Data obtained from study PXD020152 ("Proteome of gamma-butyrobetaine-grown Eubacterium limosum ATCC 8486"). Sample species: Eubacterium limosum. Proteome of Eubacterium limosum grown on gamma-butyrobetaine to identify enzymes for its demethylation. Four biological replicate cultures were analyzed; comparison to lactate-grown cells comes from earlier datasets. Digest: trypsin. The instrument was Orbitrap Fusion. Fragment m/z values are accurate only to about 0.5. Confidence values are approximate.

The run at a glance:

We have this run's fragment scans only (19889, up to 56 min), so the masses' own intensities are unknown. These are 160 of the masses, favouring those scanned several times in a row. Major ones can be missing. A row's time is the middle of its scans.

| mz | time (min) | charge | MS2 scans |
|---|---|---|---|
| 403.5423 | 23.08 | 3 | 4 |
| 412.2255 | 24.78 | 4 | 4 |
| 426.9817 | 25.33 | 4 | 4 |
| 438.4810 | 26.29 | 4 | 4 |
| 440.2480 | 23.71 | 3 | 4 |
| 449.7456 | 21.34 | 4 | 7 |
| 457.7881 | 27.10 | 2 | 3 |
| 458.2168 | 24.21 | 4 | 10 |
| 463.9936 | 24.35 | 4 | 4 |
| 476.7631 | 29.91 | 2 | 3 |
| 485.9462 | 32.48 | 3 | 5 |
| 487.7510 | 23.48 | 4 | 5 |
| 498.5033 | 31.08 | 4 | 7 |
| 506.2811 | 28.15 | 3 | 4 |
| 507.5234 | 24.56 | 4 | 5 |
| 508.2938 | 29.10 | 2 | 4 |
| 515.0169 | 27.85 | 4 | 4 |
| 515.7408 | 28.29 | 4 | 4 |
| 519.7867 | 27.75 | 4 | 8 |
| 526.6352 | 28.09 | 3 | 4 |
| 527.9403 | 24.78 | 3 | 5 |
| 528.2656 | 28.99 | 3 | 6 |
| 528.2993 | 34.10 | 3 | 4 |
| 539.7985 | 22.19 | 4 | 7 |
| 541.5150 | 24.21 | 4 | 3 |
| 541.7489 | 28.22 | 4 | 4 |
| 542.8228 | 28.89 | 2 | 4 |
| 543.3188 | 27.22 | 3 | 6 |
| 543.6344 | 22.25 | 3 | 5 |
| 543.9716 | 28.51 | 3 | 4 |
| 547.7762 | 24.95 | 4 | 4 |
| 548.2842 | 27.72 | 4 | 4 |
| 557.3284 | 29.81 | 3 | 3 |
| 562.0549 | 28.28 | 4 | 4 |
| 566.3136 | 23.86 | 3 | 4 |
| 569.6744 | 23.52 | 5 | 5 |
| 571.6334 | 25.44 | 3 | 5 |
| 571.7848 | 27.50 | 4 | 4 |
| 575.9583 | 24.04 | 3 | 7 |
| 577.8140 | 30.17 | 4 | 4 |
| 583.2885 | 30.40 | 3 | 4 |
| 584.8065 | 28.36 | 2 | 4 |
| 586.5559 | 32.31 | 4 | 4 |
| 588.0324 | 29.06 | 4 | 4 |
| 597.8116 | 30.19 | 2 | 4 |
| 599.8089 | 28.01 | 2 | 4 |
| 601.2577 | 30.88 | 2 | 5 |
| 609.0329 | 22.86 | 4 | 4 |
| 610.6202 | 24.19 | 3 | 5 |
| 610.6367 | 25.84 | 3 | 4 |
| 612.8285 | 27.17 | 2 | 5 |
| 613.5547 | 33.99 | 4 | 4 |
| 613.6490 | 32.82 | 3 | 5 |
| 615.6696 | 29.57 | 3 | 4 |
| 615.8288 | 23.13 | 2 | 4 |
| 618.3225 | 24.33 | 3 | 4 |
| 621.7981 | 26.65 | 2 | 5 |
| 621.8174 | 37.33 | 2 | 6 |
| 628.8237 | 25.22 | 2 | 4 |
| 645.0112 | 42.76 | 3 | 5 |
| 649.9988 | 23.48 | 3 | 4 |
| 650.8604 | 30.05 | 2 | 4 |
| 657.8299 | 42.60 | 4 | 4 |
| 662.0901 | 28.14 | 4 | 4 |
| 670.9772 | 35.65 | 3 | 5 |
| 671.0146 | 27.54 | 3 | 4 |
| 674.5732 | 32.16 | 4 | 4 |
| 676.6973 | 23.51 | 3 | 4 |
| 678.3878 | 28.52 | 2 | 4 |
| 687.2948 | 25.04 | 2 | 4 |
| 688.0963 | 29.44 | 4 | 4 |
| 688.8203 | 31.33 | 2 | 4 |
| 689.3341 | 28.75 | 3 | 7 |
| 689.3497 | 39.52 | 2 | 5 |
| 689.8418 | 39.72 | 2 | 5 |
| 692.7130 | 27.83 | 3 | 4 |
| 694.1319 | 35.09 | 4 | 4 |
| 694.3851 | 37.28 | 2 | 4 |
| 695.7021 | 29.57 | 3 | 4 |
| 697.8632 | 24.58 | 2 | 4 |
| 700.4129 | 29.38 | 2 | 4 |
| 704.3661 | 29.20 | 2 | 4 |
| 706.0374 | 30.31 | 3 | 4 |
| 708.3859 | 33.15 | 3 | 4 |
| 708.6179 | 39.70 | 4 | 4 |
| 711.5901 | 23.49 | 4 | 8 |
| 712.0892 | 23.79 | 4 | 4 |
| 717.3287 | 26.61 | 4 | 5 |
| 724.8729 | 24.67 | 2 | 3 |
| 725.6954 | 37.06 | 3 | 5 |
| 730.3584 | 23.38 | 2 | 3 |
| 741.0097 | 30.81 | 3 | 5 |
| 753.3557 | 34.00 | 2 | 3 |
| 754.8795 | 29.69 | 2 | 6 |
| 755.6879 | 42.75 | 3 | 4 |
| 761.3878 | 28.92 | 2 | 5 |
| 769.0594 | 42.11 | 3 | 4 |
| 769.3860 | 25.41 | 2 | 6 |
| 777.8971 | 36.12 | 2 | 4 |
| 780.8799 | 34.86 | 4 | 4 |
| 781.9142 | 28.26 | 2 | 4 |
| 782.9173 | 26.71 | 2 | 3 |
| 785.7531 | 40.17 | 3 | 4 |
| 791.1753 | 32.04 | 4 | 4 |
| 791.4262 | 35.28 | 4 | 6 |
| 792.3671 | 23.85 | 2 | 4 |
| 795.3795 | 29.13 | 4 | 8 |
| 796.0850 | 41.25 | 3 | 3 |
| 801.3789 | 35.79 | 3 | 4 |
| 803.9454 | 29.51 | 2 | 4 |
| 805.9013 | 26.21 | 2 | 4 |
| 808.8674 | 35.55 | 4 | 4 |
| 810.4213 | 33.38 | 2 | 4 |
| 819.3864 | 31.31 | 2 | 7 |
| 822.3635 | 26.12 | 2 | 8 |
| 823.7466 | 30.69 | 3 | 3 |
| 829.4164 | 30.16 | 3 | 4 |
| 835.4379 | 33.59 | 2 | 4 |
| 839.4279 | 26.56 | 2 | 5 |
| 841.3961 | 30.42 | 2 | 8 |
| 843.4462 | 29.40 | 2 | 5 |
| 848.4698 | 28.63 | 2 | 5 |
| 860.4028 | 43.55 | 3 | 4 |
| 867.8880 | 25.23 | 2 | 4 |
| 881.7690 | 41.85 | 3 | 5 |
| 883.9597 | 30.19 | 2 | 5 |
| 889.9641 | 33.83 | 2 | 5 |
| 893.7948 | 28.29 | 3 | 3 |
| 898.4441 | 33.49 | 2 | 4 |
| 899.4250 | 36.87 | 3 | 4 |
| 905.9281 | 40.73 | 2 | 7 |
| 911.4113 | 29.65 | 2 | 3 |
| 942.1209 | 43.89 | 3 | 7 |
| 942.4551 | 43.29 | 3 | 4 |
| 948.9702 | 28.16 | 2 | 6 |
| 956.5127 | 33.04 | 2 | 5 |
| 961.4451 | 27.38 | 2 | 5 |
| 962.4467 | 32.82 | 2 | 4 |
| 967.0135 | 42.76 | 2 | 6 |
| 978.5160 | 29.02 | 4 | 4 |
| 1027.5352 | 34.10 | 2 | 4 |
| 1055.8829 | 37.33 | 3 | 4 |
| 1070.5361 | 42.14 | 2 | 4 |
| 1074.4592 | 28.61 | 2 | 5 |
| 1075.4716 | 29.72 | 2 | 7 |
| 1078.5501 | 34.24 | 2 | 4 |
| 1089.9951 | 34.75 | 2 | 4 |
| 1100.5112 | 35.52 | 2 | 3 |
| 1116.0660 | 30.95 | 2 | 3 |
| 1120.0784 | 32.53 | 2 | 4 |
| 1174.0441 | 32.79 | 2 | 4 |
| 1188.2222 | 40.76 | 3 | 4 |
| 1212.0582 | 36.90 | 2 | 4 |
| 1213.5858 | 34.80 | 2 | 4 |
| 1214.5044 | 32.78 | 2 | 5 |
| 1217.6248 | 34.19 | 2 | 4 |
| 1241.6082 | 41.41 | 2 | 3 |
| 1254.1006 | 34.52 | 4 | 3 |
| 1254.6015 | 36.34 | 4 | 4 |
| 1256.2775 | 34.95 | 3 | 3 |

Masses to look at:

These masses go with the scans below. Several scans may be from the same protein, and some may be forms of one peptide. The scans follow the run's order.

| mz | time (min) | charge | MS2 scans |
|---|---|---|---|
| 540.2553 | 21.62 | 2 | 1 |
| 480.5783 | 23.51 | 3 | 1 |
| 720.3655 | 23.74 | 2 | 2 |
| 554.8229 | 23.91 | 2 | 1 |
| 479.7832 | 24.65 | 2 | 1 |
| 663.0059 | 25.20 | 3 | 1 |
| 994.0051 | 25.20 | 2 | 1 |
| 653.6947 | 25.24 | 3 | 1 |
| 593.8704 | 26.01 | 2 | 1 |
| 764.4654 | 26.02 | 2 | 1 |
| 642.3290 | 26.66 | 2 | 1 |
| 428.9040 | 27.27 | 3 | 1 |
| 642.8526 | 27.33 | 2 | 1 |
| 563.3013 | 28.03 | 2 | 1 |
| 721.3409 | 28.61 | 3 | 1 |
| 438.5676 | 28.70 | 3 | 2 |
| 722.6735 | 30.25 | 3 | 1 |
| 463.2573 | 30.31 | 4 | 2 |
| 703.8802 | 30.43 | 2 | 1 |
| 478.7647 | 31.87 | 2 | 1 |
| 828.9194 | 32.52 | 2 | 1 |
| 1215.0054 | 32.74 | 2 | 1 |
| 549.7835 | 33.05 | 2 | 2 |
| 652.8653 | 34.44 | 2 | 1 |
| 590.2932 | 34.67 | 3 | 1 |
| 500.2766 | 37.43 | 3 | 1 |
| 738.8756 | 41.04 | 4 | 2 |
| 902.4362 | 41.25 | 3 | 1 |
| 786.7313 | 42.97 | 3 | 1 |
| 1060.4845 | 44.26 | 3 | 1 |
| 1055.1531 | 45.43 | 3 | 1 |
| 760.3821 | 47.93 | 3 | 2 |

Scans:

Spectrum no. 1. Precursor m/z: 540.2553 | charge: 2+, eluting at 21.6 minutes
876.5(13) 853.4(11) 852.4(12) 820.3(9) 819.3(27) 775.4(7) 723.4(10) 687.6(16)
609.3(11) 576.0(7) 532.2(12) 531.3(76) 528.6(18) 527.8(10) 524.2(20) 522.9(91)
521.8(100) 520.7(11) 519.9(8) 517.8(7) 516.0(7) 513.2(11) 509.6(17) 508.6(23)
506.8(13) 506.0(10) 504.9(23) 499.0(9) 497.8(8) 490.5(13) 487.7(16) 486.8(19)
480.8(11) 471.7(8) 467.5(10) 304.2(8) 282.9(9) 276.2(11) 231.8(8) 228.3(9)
Fragment matches: y2 +EK = 276.2, y5 +GEF = 609.3, y6 +N = 723.4, y7 +E = 852.4, b2 +IN = 228.3, precursor-H2O^2 = 531.3
Rank 1: INENGEFEK (very high)
Source protein: Ethanolamine utilization protein EutN (B2M23_06180, A0A0U2UBB8)

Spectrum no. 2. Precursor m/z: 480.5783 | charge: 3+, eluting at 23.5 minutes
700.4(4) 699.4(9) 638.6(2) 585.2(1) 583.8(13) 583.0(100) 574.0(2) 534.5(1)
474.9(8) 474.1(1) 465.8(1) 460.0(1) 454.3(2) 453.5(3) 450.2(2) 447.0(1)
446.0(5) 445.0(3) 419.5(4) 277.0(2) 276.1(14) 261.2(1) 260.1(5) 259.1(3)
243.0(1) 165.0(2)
Fragment matches: y7^2 = 419.5, y10^2 +PTE = 583.0, b2 +FQ = 276.1, b2-NH3 = 259.1
Rank 1: FQPTEDKVNSFK (high)
Source protein: Nitroreductase (B2M23_12485, A0AAC9W3Q5)

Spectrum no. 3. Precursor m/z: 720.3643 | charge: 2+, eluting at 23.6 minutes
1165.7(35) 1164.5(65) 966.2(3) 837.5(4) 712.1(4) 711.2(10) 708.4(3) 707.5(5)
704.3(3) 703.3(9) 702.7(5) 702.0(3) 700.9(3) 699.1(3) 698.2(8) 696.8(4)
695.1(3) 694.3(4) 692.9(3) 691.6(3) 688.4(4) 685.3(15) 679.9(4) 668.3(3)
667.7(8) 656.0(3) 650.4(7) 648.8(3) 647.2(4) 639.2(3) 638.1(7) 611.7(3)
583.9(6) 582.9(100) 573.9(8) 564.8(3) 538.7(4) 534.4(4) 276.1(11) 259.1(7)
Fragment matches: y7 = 837.5, y9^2 +TE = 534.4, y10 +P = 1164.5, y10^2 = 582.9, b2 +FQ = 276.1, b2-NH3 = 259.1, b10^2 or y10-H2O^2 = 573.9, precursor-H2O^2 = 711.2, y10 13C = 1165.7
Rank 1: FQPTEDKVNSFK (very high)
Source protein: Nitroreductase (B2M23_12485, A0AAC9W3Q5)

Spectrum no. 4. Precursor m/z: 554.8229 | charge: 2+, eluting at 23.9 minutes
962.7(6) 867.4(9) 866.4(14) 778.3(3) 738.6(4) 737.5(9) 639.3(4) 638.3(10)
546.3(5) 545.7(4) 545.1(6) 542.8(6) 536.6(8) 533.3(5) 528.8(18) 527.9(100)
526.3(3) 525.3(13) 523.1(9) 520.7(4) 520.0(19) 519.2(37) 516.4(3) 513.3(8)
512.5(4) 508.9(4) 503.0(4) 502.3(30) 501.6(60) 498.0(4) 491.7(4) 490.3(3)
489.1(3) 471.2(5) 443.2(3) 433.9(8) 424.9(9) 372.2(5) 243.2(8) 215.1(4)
Fragment matches: y5 = 525.3, y6 +I = 638.3, y7 +V = 737.5, y8 +E = 866.4, y8^2 = 433.9, b2 +IE = 243.2, b3 +E = 372.2, b4 +V = 471.2, b7 +IGH = 778.3, b9 +AI = 962.7, y8-H2O^2 = 424.9, a2 = 215.1, y5 13C = 526.3, y6 13C = 639.3, y7 13C = 738.6, y8 13C = 867.4
Rank 1: IEEVIGHAIK (very high)
Source protein: Nitroreductase (B2M23_12485, A0AAC9W3Q5)

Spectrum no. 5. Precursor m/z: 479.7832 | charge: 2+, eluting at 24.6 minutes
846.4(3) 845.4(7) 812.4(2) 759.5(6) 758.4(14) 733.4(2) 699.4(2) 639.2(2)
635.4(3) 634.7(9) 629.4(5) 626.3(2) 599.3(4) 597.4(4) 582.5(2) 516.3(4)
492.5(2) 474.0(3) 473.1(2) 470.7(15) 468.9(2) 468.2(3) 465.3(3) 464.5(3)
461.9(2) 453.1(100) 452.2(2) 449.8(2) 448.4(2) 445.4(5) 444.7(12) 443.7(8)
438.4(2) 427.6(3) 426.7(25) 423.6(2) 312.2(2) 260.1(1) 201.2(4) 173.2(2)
Fragment matches: y5 = 516.3, y6 +I = 629.4, y7 +E = 758.4, y8 +S = 845.4, b2 +IS = 201.2, b7 = 699.4, b3-H2O = 312.2, precursor-H2O^2 = 470.7, y7 13C = 759.5, y8 13C = 846.4
Rank 1: ISEINAAIK (very high)
Source protein: Bacteriophage T5 Orf172 DNA-binding domain-containing protein (B2M23_11170, A0AAC9QV25)

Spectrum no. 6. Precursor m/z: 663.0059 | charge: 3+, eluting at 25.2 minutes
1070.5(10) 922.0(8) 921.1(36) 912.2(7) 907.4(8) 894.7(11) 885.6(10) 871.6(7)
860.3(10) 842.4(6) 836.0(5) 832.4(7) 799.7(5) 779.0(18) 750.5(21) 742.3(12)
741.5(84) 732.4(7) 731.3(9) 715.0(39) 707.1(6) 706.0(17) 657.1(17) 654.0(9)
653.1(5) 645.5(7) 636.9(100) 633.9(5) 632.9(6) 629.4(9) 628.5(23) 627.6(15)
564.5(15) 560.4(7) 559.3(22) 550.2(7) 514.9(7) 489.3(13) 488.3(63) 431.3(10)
Fragment matches: y5 = 431.3, y6 +G = 488.3, y7 +A = 559.3, y9 +AT = 731.3, y10 +E = 860.3, y18^2 = 894.7, b9^2 = 514.9, b10^2 +V = 564.5, b13^2 +EAT = 715.0, b14^2 +A = 750.5, b15^2 +G = 779.0, b17^2 +GG = 836.0, b18^2 +A = 871.6, b19^2 +V = 921.1, y10-H2O = 842.4, y18-H2O^2 = 885.6, b13-H2O^2 = 706.0, b14-H2O^2 = 741.5, precursor-H2O^3 = 657.1, y6 13C = 489.3, y7 13C = 560.4
Rank 1: AQAELEEKEVEATAGGGAVK (very high)
Source protein: Nucleoid-associated protein B2M23_11715 (B2M23_11715, A0A0U3FEL4)

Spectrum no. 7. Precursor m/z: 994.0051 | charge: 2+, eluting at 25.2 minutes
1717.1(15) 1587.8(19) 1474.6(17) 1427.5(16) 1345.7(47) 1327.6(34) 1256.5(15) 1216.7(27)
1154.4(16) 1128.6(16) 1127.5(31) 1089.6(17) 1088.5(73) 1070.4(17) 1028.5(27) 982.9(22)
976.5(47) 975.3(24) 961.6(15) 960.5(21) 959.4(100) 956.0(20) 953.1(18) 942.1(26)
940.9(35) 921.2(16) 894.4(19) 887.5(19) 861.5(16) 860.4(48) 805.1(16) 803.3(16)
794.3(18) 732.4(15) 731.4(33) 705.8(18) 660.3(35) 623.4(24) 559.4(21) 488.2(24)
The same neutral mass as scan 6, in a different charge state and at about the same time. The peaks in common include scan 6's b19^2, y6, y7, y9, y10 and y18^2.
Fragment matches: y6 = 488.2, y7 +A = 559.4, y8 +T = 660.3, y9 +A = 731.4, y10 +E = 860.4, y11 +V = 959.4, y12 +E = 1088.5, y13 +K = 1216.7, y14 +E = 1345.7, y15 +E = 1474.6, y16 +L = 1587.8, y16^2 = 794.3, y18^2 +AE = 894.4, b9 = 1028.5, b10 +V = 1127.5, b11 +E = 1256.5, b12 +A = 1327.6, b19^2 = 921.2, y9 13C = 732.4, y10 13C = 861.5, y11 13C = 960.5, y12 13C = 1089.6, b10 13C = 1128.6
Rank 1: AQAELEEKEVEATAGGGAVK (very high)
Source protein: Nucleoid-associated protein B2M23_11715 (B2M23_11715, A0A0U3FEL4)

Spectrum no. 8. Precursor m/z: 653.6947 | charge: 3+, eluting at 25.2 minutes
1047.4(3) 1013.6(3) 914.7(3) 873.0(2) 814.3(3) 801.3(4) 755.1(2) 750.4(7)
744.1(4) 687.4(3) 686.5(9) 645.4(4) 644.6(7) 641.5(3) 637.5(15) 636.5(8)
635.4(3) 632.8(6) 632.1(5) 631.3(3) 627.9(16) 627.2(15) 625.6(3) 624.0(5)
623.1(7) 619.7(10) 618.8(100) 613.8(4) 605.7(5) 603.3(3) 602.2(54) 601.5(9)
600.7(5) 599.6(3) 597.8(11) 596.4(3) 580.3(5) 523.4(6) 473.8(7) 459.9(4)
Fragment matches: none made
Rank 1: no reliable match

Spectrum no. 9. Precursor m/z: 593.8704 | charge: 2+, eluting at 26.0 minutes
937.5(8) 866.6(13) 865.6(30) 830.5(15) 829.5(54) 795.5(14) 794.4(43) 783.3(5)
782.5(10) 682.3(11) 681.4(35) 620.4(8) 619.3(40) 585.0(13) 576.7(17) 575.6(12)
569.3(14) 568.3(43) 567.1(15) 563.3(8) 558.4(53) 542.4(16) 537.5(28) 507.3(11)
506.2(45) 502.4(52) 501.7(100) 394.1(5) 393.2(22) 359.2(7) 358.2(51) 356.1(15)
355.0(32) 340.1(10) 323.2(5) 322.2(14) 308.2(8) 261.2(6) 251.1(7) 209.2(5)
Fragment matches: y2 +NK = 261.2, y3 +P = 358.2, y5 +PI = 568.3, y6 +L = 681.4, y7 +I = 794.4, y8 +A = 865.6, y9^2 +H = 501.7, y10^2 +A = 537.5, b3 +IAH = 322.2, b4 +A = 393.2, b5 +I = 506.2, b6 +L = 619.3, b8 +PI = 829.5, y3-H2O = 340.1, precursor-H2O^2 = 585.0, y3 13C = 359.2, b4 13C = 394.1, b5 13C = 507.3, y5 13C = 569.3, b6 13C = 620.4, y6 13C = 682.3, y7 13C = 795.5, b8 13C = 830.5, y8 13C = 866.6
Rank 1: IAHAILPIPNK (very high)
Source protein: Aquaporin (B2M23_17150, A0AAC9QZ46)

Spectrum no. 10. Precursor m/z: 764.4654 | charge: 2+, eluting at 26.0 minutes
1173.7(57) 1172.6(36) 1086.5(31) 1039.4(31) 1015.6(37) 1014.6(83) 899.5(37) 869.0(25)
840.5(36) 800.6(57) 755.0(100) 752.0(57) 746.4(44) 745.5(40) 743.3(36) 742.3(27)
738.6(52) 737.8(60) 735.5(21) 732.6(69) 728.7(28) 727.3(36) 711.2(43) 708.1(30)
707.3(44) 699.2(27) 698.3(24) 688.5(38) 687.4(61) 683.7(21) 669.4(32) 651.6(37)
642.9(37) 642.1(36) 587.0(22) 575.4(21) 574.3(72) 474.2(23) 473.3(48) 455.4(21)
Fragment matches: none made
Rank 1: no confident match

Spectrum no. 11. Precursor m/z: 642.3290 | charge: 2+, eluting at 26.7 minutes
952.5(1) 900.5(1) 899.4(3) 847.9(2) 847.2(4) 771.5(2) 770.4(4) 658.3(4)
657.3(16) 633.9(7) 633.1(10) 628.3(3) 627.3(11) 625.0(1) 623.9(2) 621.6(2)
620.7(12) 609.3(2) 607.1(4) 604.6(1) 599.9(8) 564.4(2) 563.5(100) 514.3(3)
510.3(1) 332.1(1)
Fragment matches: y3 +NAK = 332.1, y6 +PDL = 657.3, y7 +L = 770.4, y8 +E = 899.4, y10^2 +PE = 563.5, b5 = 514.3, b6 +L = 627.3, b9 +PDL = 952.5, b6-H2O = 609.3, precursor-H2O^2 = 633.1, b6 13C = 628.3, y6 13C = 658.3, y7 13C = 771.5, y8 13C = 900.5
Rank 1: ASPEELPDLNAK (very high)
Source protein: Bacteriophage T5 Orf172 DNA-binding domain-containing protein (B2M23_11170, A0AAC9QV25)

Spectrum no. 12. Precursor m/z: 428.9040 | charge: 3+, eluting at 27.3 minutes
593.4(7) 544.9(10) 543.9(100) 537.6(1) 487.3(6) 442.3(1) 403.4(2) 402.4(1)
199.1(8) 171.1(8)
Fragment matches: y8^2 = 487.3, y9^2 +L = 543.9, y10^2 +V = 593.4, b2 +VV = 199.1, a2 = 171.1
Rank 1: VVLLFGEQHDK (high)
Source protein: Nitroreductase (B2M23_12485, A0AAC9W3Q5)

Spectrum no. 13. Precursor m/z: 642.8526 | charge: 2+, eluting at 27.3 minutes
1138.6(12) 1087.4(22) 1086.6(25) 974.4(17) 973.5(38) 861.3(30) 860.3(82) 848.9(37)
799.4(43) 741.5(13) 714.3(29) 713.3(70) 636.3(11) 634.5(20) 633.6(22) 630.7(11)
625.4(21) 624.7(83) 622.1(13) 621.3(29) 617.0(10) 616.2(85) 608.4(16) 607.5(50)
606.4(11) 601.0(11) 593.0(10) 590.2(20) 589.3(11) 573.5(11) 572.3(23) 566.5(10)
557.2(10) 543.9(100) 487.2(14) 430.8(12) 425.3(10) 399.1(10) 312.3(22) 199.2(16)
Same neutral mass as scan 12, at another charge and at about the same time. Shared peaks include that scan's b2, y8^2 and y9^2.
Fragment matches: y3 +HDK = 399.1, y6 +GEQ = 713.3, y7 +F = 860.3, y7^2 = 430.8, y8 +L = 973.5, y8^2 = 487.2, y9 +L = 1086.6, y9^2 = 543.9, b2 +VV = 199.2, b3 +L = 312.3, b4 +L = 425.3, b5 +F = 572.3, b10 = 1138.6, b5 13C = 573.5, y6 13C = 714.3, y7 13C = 861.3, y8 13C = 974.4
Rank 1: VVLLFGEQHDK (very high)
Source protein: Nitroreductase (B2M23_12485, A0AAC9W3Q5)

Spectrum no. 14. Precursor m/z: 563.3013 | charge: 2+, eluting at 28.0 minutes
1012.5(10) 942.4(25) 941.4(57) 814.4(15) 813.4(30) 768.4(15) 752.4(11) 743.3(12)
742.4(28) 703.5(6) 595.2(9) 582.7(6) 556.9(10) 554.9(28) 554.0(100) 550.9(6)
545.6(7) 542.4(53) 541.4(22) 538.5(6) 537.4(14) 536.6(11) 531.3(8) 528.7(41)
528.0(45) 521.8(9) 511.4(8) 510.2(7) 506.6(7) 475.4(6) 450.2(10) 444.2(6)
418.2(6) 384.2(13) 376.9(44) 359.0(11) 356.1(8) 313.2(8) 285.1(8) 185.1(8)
Fragment matches: y5 = 595.2, y6 +F = 742.4, y7 +A = 813.4, y9 +GA = 941.4, y10 +A = 1012.5, b2 +IA = 185.1, b4 +GA = 313.2, b5 +A = 384.2, b6 +F = 531.3, a4 = 285.1, precursor-H2O^2 = 554.0, y6 13C = 743.3, y7 13C = 814.4, y9 13C = 942.4
Rank 1: IAGAAFDVYAK (very high)
Source protein: 2-hydroxyacid dehydrogenase (PTZ04_10520, A0ABT5US62)

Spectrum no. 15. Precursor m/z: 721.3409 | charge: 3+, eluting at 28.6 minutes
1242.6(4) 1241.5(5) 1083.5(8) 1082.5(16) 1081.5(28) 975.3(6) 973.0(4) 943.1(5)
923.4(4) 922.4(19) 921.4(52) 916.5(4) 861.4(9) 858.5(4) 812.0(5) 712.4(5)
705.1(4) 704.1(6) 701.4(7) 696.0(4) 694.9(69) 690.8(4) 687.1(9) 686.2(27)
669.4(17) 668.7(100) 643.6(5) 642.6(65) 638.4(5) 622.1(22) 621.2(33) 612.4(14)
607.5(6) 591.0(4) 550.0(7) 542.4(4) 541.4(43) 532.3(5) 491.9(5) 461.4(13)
Fragment matches: y8 = 921.4, y8^2 = 461.4, y10^2 +VC(cam) = 591.0, y16^2 = 916.5, y17^2 +L = 973.0, b9^2 = 491.9, b11 +VC(cam) = 1241.5, b11^2 = 621.2, b15^2 = 812.0, b16^2 +V = 861.4, b17^2 +Y = 943.1, b11-H2O^2 = 612.4, y9^2 or b10^2 = 541.4, y9 or b10 = 1081.5, y8 13C = 922.4, b11 13C = 1242.6
Rank 1: GC(cam)LAHPC(cam)VSVC(cam)PVNAVYMK (very high)
Source protein: 4Fe-4S dicluster domain-containing protein (B2M23_19320, A0AAC9W4A8)

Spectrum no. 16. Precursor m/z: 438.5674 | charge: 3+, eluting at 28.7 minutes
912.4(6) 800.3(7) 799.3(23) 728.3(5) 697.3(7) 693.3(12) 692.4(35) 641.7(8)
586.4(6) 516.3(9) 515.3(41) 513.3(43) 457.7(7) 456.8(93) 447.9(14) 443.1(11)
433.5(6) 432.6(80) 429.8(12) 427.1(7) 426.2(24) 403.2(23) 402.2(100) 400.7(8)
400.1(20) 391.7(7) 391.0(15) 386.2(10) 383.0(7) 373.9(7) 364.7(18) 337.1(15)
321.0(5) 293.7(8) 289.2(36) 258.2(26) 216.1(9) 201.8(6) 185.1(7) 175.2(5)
Fragment matches: y1 +R = 175.2, y2 +N = 289.2, y3 +L = 402.2, y3^2 = 201.8, y4 +I = 515.3, y4^2 = 258.2, y5 +A = 586.4, y5^2 = 293.7, y6^2 +S = 337.1, b2 +SK = 216.1, b6 = 728.3, b6^2 = 364.7, b7 +A = 799.3, b7^2 = 400.1, b8 +I = 912.4, b8^2 = 456.8, b9^2 +L = 513.3, b8-H2O^2 = 447.9, precursor-H2O^3 = 432.6, y3 13C = 403.2, y4 13C = 516.3, b7 13C = 800.3
Rank 1: SKDFYSAILNR (very high)
Source protein: Nitroreductase (B2M23_12485, A0AAC9W3Q5)

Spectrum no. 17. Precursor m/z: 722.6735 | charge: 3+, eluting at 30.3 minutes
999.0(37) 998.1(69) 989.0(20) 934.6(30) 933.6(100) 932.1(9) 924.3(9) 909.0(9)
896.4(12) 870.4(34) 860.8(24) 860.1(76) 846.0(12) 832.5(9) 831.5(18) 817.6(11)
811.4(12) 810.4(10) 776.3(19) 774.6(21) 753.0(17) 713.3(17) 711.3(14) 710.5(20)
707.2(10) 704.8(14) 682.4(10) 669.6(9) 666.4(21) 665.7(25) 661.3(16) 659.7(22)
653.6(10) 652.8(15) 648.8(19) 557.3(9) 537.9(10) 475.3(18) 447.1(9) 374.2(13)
Fragment matches: y4 = 374.2, y5 +T = 475.3, y7 +DA = 661.3, y8 +D = 776.3, y11^2 +GKL = 537.9, y13^2 +DD = 652.8, y16^2 +DLE = 831.5, y17^2 +G = 860.1, y18^2 +F = 933.6, y19^2 +E = 998.1, b4 = 447.1, b14^2 = 753.0, b15^2 +D = 810.4, b16^2 +A = 846.0, b17^2 +T = 896.4, b18^2 +A = 932.1
Rank 1: GIEFGDLEDDGKLDDATAAGR at M+1 (very high)
Source protein: 4Fe-4S dicluster domain-containing protein (B2M23_19320, A0AAC9W4A8)

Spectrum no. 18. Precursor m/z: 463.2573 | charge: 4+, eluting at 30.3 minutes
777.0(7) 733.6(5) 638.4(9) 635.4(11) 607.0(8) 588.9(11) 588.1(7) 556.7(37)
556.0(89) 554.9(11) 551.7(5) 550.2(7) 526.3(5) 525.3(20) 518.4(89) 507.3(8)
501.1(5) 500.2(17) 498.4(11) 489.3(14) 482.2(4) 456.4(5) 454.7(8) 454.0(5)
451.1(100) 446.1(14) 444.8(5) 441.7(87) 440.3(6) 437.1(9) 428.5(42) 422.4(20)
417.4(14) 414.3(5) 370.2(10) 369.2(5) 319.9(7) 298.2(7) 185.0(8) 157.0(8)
Fragment matches: y5 = 525.3, y6 +I = 638.4, y6^2 = 319.9, y7^2 +V = 369.2, y9^2 +EE = 498.4, y10^2 +I = 554.9, y10^3 = 370.2, y12^3 +NK = 451.1, y13^2 +D = 733.6, y14^2 +S = 777.0, y14^3 = 518.4, y15^3 +I = 556.0, b2 +SP = 185.0, b3 +I = 298.2, b5 +SD = 500.2, b8^2 +NKI = 428.5, b11^2 +EEV = 607.0, b5-H2O = 482.2, a2 = 157.0, y9-H2O^2 or y13^3 = 489.3, y5-H2O or b14^3 = 507.3, b5 13C = 501.1, y5 13C = 526.3
Rank 1: SPISDNKIEEVIGHAIK (very high)
Source protein: Nitroreductase (B2M23_12485, A0AAC9W3Q5)

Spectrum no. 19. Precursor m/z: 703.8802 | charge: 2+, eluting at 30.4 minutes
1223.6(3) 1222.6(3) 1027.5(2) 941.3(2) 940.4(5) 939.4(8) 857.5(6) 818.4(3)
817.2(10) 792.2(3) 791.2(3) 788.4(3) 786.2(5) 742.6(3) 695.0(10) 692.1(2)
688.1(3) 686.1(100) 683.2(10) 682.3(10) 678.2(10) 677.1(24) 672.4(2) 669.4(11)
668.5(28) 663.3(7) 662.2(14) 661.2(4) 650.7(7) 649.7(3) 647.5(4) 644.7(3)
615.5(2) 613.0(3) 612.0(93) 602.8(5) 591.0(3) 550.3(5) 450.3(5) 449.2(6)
Fragment matches: y4 = 449.2, y5 +T = 550.3, y8 +FEL = 939.4, y11 +PSV = 1222.6, y11^2 = 612.0, y12^2 +A = 647.5, b8 = 857.5, b10-H2O = 1027.5, precursor-H2O^2 = 695.0, y11 13C = 1223.6
Rank 1: LAPSVFELTSNTK (very high)
Source protein: Trimethylamine methyltransferase family protein (B2M23_02970, A0AAC9QRS6)

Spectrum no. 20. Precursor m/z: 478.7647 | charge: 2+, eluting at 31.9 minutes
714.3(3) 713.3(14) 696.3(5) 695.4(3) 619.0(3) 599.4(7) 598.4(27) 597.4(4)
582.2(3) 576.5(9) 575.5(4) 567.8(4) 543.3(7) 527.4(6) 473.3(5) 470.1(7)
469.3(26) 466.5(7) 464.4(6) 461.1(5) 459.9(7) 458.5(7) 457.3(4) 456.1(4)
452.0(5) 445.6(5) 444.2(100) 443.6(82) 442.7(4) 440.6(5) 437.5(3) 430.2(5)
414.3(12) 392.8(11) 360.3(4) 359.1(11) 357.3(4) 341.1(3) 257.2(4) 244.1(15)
Fragment matches: y2 +PK = 244.1, y3 +L = 357.3, y4 +G = 414.3, y5 +I = 527.4, y6 +A = 598.4, y7^2 +W = 392.8, b3 +DGW = 359.1, b4 +A = 430.2, b5 +I = 543.3, b7 +GL = 713.3, b3-H2O = 341.1, b6-H2O = 582.2, b7-H2O = 695.4, b3 13C = 360.3, y6 13C = 599.4, b7 13C = 714.3
Rank 1: DGWAIGLPK (very high)
Source protein: 2-hydroxyacid dehydrogenase (PTZ04_10520, A0ABT5US62)

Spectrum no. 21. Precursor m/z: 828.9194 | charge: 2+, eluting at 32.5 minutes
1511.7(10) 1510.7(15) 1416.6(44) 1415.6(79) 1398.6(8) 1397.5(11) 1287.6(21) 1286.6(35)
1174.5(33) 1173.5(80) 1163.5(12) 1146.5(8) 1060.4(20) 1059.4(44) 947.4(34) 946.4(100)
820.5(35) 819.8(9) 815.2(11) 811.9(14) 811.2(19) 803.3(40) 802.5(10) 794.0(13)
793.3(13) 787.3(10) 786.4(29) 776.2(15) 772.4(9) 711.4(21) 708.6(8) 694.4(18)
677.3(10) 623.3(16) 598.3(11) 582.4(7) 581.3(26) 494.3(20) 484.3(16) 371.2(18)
Fragment matches: y4 = 494.3, y5 +E = 623.3, y6 +Y = 786.4, y7 +C(cam) = 946.4, y8 +L = 1059.4, y9 +N = 1173.5, y10 +L = 1286.6, y11 +E = 1415.6, y11^2 = 708.6, y12^2 +Q = 772.4, b3 +LQE = 371.2, b4 +L = 484.3, b5 +N = 598.3, b6 +L = 711.4, b9 +C(cam)YE = 1163.5, b11 +YA = 1397.5, b12 +L = 1510.7, b5-NH3 = 581.3, b6-NH3 = 694.4, b9-NH3 = 1146.5, precursor-H2O^2 = 819.8, b5-NH3 13C = 582.4, y6 13C = 787.3, y7 13C = 947.4, y8 13C = 1060.4, y9 13C = 1174.5, y10 13C = 1287.6, y11 13C = 1416.6, b12 13C = 1511.7
Rank 1: LQELNLC(cam)YEYALK (very high)
Source protein: Bacteriophage T5 Orf172 DNA-binding domain-containing protein (B2M23_11170, A0AAC9QV25)

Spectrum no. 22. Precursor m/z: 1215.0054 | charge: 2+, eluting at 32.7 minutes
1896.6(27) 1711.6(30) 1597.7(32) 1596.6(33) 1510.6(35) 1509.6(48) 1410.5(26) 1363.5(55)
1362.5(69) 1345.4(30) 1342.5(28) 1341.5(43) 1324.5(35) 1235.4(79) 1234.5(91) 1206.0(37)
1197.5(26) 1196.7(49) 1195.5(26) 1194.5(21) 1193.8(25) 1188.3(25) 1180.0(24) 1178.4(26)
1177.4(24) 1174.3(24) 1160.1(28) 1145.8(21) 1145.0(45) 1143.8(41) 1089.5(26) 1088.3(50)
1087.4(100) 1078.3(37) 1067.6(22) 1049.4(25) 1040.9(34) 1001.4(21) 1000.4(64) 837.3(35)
Fragment matches: none made
Rank 1: none found

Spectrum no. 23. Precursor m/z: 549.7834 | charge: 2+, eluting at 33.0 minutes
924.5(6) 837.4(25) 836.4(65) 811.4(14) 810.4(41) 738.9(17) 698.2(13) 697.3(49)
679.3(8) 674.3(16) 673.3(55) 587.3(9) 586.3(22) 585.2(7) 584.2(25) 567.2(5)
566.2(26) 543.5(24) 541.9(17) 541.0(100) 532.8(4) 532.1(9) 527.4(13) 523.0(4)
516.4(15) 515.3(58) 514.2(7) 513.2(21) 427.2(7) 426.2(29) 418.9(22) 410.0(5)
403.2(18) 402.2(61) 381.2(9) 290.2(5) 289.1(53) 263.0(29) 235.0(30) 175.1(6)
Against scan 16, this peptide measures about 215.13 Da lighter. The peaks in common include that scan's y1, y2, y3, y4 and y5. Shifted by that mass: that scan's b6 to 513.2 (b4 here), b7 to 584.2 (b5 here), b8 to 697.3 (b6 here).
Fragment matches: y1 +R = 175.1, y2 +N = 289.1, y3 +L = 402.2, y4 +I = 515.3, y5 +A = 586.3, y6 +S = 673.3, y7 +Y = 836.4, y7^2 = 418.9, b2 +DF = 263.0, b3 +Y = 426.2, b4 +S = 513.2, b5 +A = 584.2, b6 +I = 697.3, b7 +L = 810.4, b8 +N = 924.5, b5-H2O = 566.2, b6-H2O = 679.3, a2 = 235.0, precursor-H2O^2 = 541.0, y3 13C = 403.2, b3 13C = 427.2, b4 13C = 514.2, y4 13C = 516.4, b5-H2O 13C = 567.2, b5 13C = 585.2, y5 13C = 587.3, y6 13C = 674.3, b6 13C = 698.2, b7 13C = 811.4, y7 13C = 837.4
Rank 1: DFYSAILNR (very high)
Source protein: Nitroreductase (B2M23_12485, A0AAC9W3Q5)

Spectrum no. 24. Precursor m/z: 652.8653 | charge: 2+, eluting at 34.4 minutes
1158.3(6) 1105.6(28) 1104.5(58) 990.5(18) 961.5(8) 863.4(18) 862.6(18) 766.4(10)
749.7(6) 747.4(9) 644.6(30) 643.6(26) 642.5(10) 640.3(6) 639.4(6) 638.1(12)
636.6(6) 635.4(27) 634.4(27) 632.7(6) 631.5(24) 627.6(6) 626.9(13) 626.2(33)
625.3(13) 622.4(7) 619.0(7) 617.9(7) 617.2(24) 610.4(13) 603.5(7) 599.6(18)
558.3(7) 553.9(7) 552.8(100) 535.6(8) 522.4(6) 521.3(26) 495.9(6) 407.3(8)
Fragment matches: y3 +FLK = 407.3, y4 +N = 521.3, y5 +I = 634.4, y6 +I = 747.4, y7 +D = 862.6, y8 +Q = 990.5, y8^2 = 495.9, y9 +N = 1104.5, y9^2 = 552.8, b5 = 558.3, b7-H2O = 766.4, y4 13C = 522.4, y9 13C = 1105.6
Rank 1: TVNQDIINFLK (very high)
Source protein: Trimethylamine methyltransferase family protein (B2M23_02970, A0AAC9QRS6)

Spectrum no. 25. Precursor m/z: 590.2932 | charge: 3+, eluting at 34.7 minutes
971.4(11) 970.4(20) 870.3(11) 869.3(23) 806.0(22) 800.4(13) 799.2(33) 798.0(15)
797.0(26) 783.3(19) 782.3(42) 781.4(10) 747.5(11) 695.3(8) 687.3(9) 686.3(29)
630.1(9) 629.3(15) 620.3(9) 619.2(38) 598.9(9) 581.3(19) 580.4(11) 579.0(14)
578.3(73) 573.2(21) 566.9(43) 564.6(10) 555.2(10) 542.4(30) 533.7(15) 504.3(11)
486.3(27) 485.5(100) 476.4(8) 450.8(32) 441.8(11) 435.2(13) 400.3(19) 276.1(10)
Fragment matches: y2 +TR = 276.1, y4 +DI = 504.3, y5 +D = 619.2, y6 +Y = 782.3, y7 +S = 869.3, y7^2 = 435.2, y8 +T = 970.4, y9^2 +I = 542.4, y10^2 +I = 598.9, y14^2 = 806.0, b6 = 573.2, b7 +I = 686.3, b8 +I = 799.2, b8^2 = 400.3, b9^2 +T = 450.8, b14^2 = 747.5, y14-H2O^2 = 797.0, b6-H2O = 555.2, b8-H2O = 781.4, b9-H2O^2 = 441.8, b11-H2O^2 = 566.9, y8^2 or b10-H2O^2 = 485.5, y5 13C = 620.3, b7 13C = 687.3, y6 13C = 783.3, b8 13C = 800.4, y7 13C = 870.3, y8 13C = 971.4
Rank 1: SADADIIITSYDDITR (very high)
Source protein: 2-hydroxyacid dehydrogenase (PTZ04_10520, A0ABT5US62)

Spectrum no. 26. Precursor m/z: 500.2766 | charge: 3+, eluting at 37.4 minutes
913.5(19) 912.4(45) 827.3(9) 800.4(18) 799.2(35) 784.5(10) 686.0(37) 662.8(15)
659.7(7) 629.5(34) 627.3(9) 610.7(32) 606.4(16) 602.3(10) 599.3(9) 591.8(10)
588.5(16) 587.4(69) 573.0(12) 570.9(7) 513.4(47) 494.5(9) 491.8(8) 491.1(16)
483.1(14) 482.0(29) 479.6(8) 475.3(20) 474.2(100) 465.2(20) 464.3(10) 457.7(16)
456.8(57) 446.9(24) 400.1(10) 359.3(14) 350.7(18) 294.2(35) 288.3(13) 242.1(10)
Fragment matches: y2 +LR = 288.3, y3 +A = 359.3, y4 +D = 474.2, y5 +I = 587.4, y5^2 = 294.2, y6^2 +L = 350.7, y10^2 = 573.0, y11^2 +L = 629.5, y12^2 +I = 686.0, b3 +GAI = 242.1, b6 +LDE = 599.3, b8^2 +EA = 400.1, b9 +L = 912.4, b9^2 = 456.8, b10^2 +I = 513.4, b11^2 +D = 570.9, b12^2 +A = 606.4, b13^2 +L = 662.8, precursor-H2O^3 = 494.5, y4 13C = 475.3, y5 13C = 588.5, b9 13C = 913.5
Rank 1: GAILDEEALIDALR (very high)
Source protein: 2-hydroxyacid dehydrogenase (PTZ04_10520, A0ABT5US62)

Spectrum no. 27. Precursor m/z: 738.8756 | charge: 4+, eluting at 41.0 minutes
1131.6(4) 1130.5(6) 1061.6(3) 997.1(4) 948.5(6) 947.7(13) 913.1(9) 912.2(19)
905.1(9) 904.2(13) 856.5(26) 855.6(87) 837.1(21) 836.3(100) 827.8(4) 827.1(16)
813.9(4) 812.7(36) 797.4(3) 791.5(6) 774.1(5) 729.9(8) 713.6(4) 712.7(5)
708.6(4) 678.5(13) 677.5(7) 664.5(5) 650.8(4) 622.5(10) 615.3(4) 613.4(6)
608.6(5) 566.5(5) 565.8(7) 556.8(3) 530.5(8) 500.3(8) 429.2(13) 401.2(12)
Fragment matches: y6 = 797.4, y15^2 = 827.1, y16^2 +G = 855.6, y17^2 +L = 912.2, y18^2 +A = 947.7, y19^2 +V = 997.1, y20^2 +E = 1061.6, y23^3 +DVV = 812.7, y24^3 +A = 836.3, y26^3 +GF = 904.2, b11 = 1130.5, b12^2 +L = 622.5, b4-H2O = 429.2, b5-H2O = 500.3, b6-H2O = 615.3, b11 13C = 1131.6
Rank 1: ELGFADVVEVALGADLGAVEEAHHYVNK (very high)
Source protein: 4Fe-4S dicluster domain-containing protein (B2M23_19320, A0AAC9W4A8)

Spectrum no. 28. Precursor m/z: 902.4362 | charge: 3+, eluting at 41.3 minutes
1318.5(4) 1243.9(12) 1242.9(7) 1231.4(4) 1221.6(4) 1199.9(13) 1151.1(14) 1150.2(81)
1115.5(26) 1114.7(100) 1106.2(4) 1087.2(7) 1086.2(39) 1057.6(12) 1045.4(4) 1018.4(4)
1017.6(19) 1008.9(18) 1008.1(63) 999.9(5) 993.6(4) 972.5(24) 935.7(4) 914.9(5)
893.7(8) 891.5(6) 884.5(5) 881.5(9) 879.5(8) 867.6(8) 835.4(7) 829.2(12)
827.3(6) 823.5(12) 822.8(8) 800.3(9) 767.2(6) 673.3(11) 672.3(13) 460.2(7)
Fragment matches: y6 = 672.3, y7 +Y = 835.4, y14^2 = 822.8, y16^2 +AI = 914.9, y17^2 +D = 972.5, y18^2 +A = 1008.1, y20^2 +GV = 1086.2, y21^2 +G = 1114.7, y22^2 +A = 1150.2, y22^3 = 767.2, y23^2 +V = 1199.9, y23^3 = 800.3, y24^3 +S = 829.2, b20^2 = 1017.6, y9-H2O = 1045.4, b14-NH3 = 1318.5, b18^2 or y15^2 = 879.5
Rank 1: GYSVAGGVADAIC(cam)NAVHDLYPDVDVK (very high)
Source protein: 4Fe-4S dicluster domain-containing protein (B2M23_19320, A0AAC9W4A8)

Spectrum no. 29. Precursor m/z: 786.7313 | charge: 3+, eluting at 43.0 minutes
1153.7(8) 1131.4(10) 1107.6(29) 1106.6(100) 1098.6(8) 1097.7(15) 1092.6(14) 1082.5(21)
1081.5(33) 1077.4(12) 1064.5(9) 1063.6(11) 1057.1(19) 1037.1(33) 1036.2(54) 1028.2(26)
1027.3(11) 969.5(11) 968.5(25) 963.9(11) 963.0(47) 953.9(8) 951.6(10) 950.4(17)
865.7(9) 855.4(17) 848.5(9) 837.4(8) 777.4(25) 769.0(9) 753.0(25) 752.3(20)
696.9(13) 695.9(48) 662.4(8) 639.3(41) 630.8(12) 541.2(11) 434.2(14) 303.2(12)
Fragment matches: y3 +GVK = 303.2, y4 +M = 434.2, y6 +EV = 662.4, y7 +D = 777.4, y10 +DNA = 1077.4, y12^2 +AE = 639.3, y13^2 +I = 695.9, y14^2 +I = 752.3, y16^2 +LL = 865.7, y19^2 +PDE = 1036.2, y20^2 +L = 1092.6, b8 = 855.4, b9 +I = 968.5, b10 +I = 1081.5, b18^2 = 963.0, b20^2 +MG = 1057.1, b21^2 +V = 1106.6, b8-H2O = 837.4, b9-H2O = 950.4, b10-H2O = 1063.6, b18-H2O^2 = 953.9, b21-H2O^2 = 1097.7, b9-H2O 13C = 951.6, b9 13C = 969.5, b10-H2O 13C = 1064.5, b10 13C = 1082.5
Rank 1: SSLPDELLIIAEDNADEVMGVK (very high)
Source protein: Glutamine amidotransferase (B2M23_15450, A0AAC9QW64)

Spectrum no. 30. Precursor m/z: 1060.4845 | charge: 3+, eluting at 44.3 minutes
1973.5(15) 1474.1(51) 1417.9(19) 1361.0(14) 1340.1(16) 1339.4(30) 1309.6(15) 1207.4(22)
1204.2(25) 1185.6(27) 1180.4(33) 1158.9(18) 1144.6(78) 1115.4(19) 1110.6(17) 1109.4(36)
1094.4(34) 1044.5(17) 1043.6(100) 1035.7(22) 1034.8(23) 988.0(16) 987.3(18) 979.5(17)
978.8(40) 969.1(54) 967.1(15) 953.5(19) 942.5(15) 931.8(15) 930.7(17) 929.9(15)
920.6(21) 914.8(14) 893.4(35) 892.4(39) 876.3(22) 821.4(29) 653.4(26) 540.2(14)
Fragment matches: y7 = 821.4, y8 +A = 892.4, y10 +MA = 1094.4, y11 +I = 1207.4, b5 = 540.2, b6 +I = 653.4, b16^2 = 930.7, b17^2 +L = 987.3, b18^2 +I = 1043.6, b20^2 +MA = 1144.6, b21^2 +A = 1180.4, b26^2 = 1474.1, b19^2 or b10-H2O = 1109.4
Rank 1: IDPDVIDEDDVEM(ox)LEDLIMAAC(cam)NEALSK (low)
Source protein: Nucleoid-associated protein B2M23_11715 (B2M23_11715, A0A0U3FEL4), if the peptide is right

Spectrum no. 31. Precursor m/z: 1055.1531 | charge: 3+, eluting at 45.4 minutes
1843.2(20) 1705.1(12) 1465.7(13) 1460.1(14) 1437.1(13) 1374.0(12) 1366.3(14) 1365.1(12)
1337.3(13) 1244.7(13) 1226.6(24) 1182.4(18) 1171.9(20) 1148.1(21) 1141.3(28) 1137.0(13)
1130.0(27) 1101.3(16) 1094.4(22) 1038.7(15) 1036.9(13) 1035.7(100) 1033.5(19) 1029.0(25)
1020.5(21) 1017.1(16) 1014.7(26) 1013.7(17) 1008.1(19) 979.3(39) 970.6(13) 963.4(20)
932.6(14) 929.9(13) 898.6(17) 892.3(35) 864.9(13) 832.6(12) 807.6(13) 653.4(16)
Fragment matches: y8 = 892.3, y9 +A = 963.4, y10 +M = 1094.4, b6 = 653.4, b11 = 1226.6, b15^2 = 864.9, b17^2 +DL = 979.3, b18^2 +I = 1035.7, b19^2 +M = 1101.3, b20^2 +A = 1137.0, b21^2 +A = 1171.9, b24^2 +C(cam)NE = 1374.0, b26^2 +AL = 1465.7
Rank 1: IDPDVIDEDDVEMLEDLIMAAC(cam)NEALSK (low)
Source protein: Nucleoid-associated protein B2M23_11715 (B2M23_11715, A0A0U3FEL4), if the peptide is right

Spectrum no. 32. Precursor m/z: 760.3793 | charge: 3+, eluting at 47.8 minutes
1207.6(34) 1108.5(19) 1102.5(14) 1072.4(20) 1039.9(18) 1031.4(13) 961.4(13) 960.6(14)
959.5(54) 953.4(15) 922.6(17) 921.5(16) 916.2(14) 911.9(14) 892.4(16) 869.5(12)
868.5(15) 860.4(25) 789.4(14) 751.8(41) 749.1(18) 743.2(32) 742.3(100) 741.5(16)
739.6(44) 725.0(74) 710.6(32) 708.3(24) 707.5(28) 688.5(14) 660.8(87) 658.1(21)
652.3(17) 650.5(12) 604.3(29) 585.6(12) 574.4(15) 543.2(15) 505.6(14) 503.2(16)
Fragment matches: none made
Rank 1: none found

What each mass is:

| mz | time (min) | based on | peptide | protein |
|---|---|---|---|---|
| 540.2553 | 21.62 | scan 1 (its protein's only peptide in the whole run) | INENGEFEK | Ethanolamine utilization protein EutN (A0A0U2UBB8) (rests on one peptide) |
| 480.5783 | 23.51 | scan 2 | FQPTEDKVNSFK | Nitroreductase (A0AAC9W3Q5) |
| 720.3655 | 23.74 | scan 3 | FQPTEDKVNSFK | Nitroreductase (A0AAC9W3Q5) |
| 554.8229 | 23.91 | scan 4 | IEEVIGHAIK | Nitroreductase (A0AAC9W3Q5) |
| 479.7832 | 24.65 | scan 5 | ISEINAAIK | Bacteriophage T5 Orf172 DNA-binding domain-containing protein (A0AAC9QV25) |
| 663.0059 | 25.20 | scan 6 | AQAELEEKEVEATAGGGAVK | Nucleoid-associated protein B2M23_11715 (A0A0U3FEL4) |
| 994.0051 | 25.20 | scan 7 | AQAELEEKEVEATAGGGAVK | Nucleoid-associated protein B2M23_11715 (A0A0U3FEL4) |
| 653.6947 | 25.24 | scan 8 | unknown | - |
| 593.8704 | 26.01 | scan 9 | IAHAILPIPNK | Aquaporin (A0AAC9QZ46) |
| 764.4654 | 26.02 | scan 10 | unknown | - |
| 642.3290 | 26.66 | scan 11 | ASPEELPDLNAK | Bacteriophage T5 Orf172 DNA-binding domain-containing protein (A0AAC9QV25) |
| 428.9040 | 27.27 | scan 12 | VVLLFGEQHDK | Nitroreductase (A0AAC9W3Q5) |
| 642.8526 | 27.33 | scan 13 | VVLLFGEQHDK | Nitroreductase (A0AAC9W3Q5) |
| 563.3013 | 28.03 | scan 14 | IAGAAFDVYAK | 2-hydroxyacid dehydrogenase (A0ABT5US62) |
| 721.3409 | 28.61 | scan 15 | GC(cam)LAHPC(cam)VSVC(cam)PVNAVYMK | 4Fe-4S dicluster domain-containing protein (A0AAC9W4A8) |
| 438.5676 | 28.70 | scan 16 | SKDFYSAILNR | Nitroreductase (A0AAC9W3Q5) |
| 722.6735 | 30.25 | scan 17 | GIEFGDLEDDGKLDDATAAGR at M+1 | 4Fe-4S dicluster domain-containing protein (A0AAC9W4A8) |
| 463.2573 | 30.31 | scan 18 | SPISDNKIEEVIGHAIK | Nitroreductase (A0AAC9W3Q5) |
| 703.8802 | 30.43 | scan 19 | LAPSVFELTSNTK | Trimethylamine methyltransferase family protein (A0AAC9QRS6) |
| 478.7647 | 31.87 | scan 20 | DGWAIGLPK | 2-hydroxyacid dehydrogenase (A0ABT5US62) |
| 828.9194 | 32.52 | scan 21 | LQELNLC(cam)YEYALK | Bacteriophage T5 Orf172 DNA-binding domain-containing protein (A0AAC9QV25) |
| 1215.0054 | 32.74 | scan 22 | unknown | - |
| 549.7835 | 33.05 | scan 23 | DFYSAILNR | Nitroreductase (A0AAC9W3Q5) |
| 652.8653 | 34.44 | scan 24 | TVNQDIINFLK | Trimethylamine methyltransferase family protein (A0AAC9QRS6) |
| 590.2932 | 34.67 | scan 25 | SADADIIITSYDDITR | 2-hydroxyacid dehydrogenase (A0ABT5US62) |
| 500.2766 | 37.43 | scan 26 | GAILDEEALIDALR | 2-hydroxyacid dehydrogenase (A0ABT5US62) |
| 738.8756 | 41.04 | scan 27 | ELGFADVVEVALGADLGAVEEAHHYVNK | 4Fe-4S dicluster domain-containing protein (A0AAC9W4A8) |
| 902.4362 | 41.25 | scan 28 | GYSVAGGVADAIC(cam)NAVHDLYPDVDVK | 4Fe-4S dicluster domain-containing protein (A0AAC9W4A8) |
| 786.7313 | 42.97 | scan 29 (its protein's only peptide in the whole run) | SSLPDELLIIAEDNADEVMGVK | Glutamine amidotransferase (A0AAC9QW64) (rests on one peptide) |
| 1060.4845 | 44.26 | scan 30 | IDPDVIDEDDVEM(ox)LEDLIMAAC(cam)NEALSK (uncertain) | Nucleoid-associated protein B2M23_11715 (A0A0U3FEL4), if the peptide is right |
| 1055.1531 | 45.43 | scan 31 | IDPDVIDEDDVEMLEDLIMAAC(cam)NEALSK (uncertain) | Nucleoid-associated protein B2M23_11715 (A0A0U3FEL4), if the peptide is right |
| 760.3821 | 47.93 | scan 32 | unknown | - |

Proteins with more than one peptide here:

- Scans 2, 3, 4, 12, 13, 16, 18 and 23: 6 peptides of Nitroreductase (B2M23_12485, A0AAC9W3Q5). These scans cover residues 2-12, 22-38, 51-61 and 79-90 of its 199 residues.
- Scans 5, 11 and 21: 3 peptides of Bacteriophage T5 Orf172 DNA-binding domain-containing protein (B2M23_11170, A0AAC9QV25). These scans cover residues 230-242, 295-306 and 314-322 of its 457 residues.
- Scans 14, 20, 25 and 26: 4 peptides of 2-hydroxyacid dehydrogenase (PTZ04_10520, A0ABT5US62). These scans cover residues 26-34, 44-59, 262-275 and 279-289 of its 344 residues.
- Scans 15, 17, 27 and 28: 4 peptides of 4Fe-4S dicluster domain-containing protein (B2M23_19320, A0AAC9W4A8). These scans cover residues 122-140, 258-285 and 379-425 of its 506 residues.
- Scans 19 and 24: 2 peptides of Trimethylamine methyltransferase family protein (B2M23_02970, A0AAC9QRS6). These scans cover residues 65-77 and 107-117 of its 479 residues.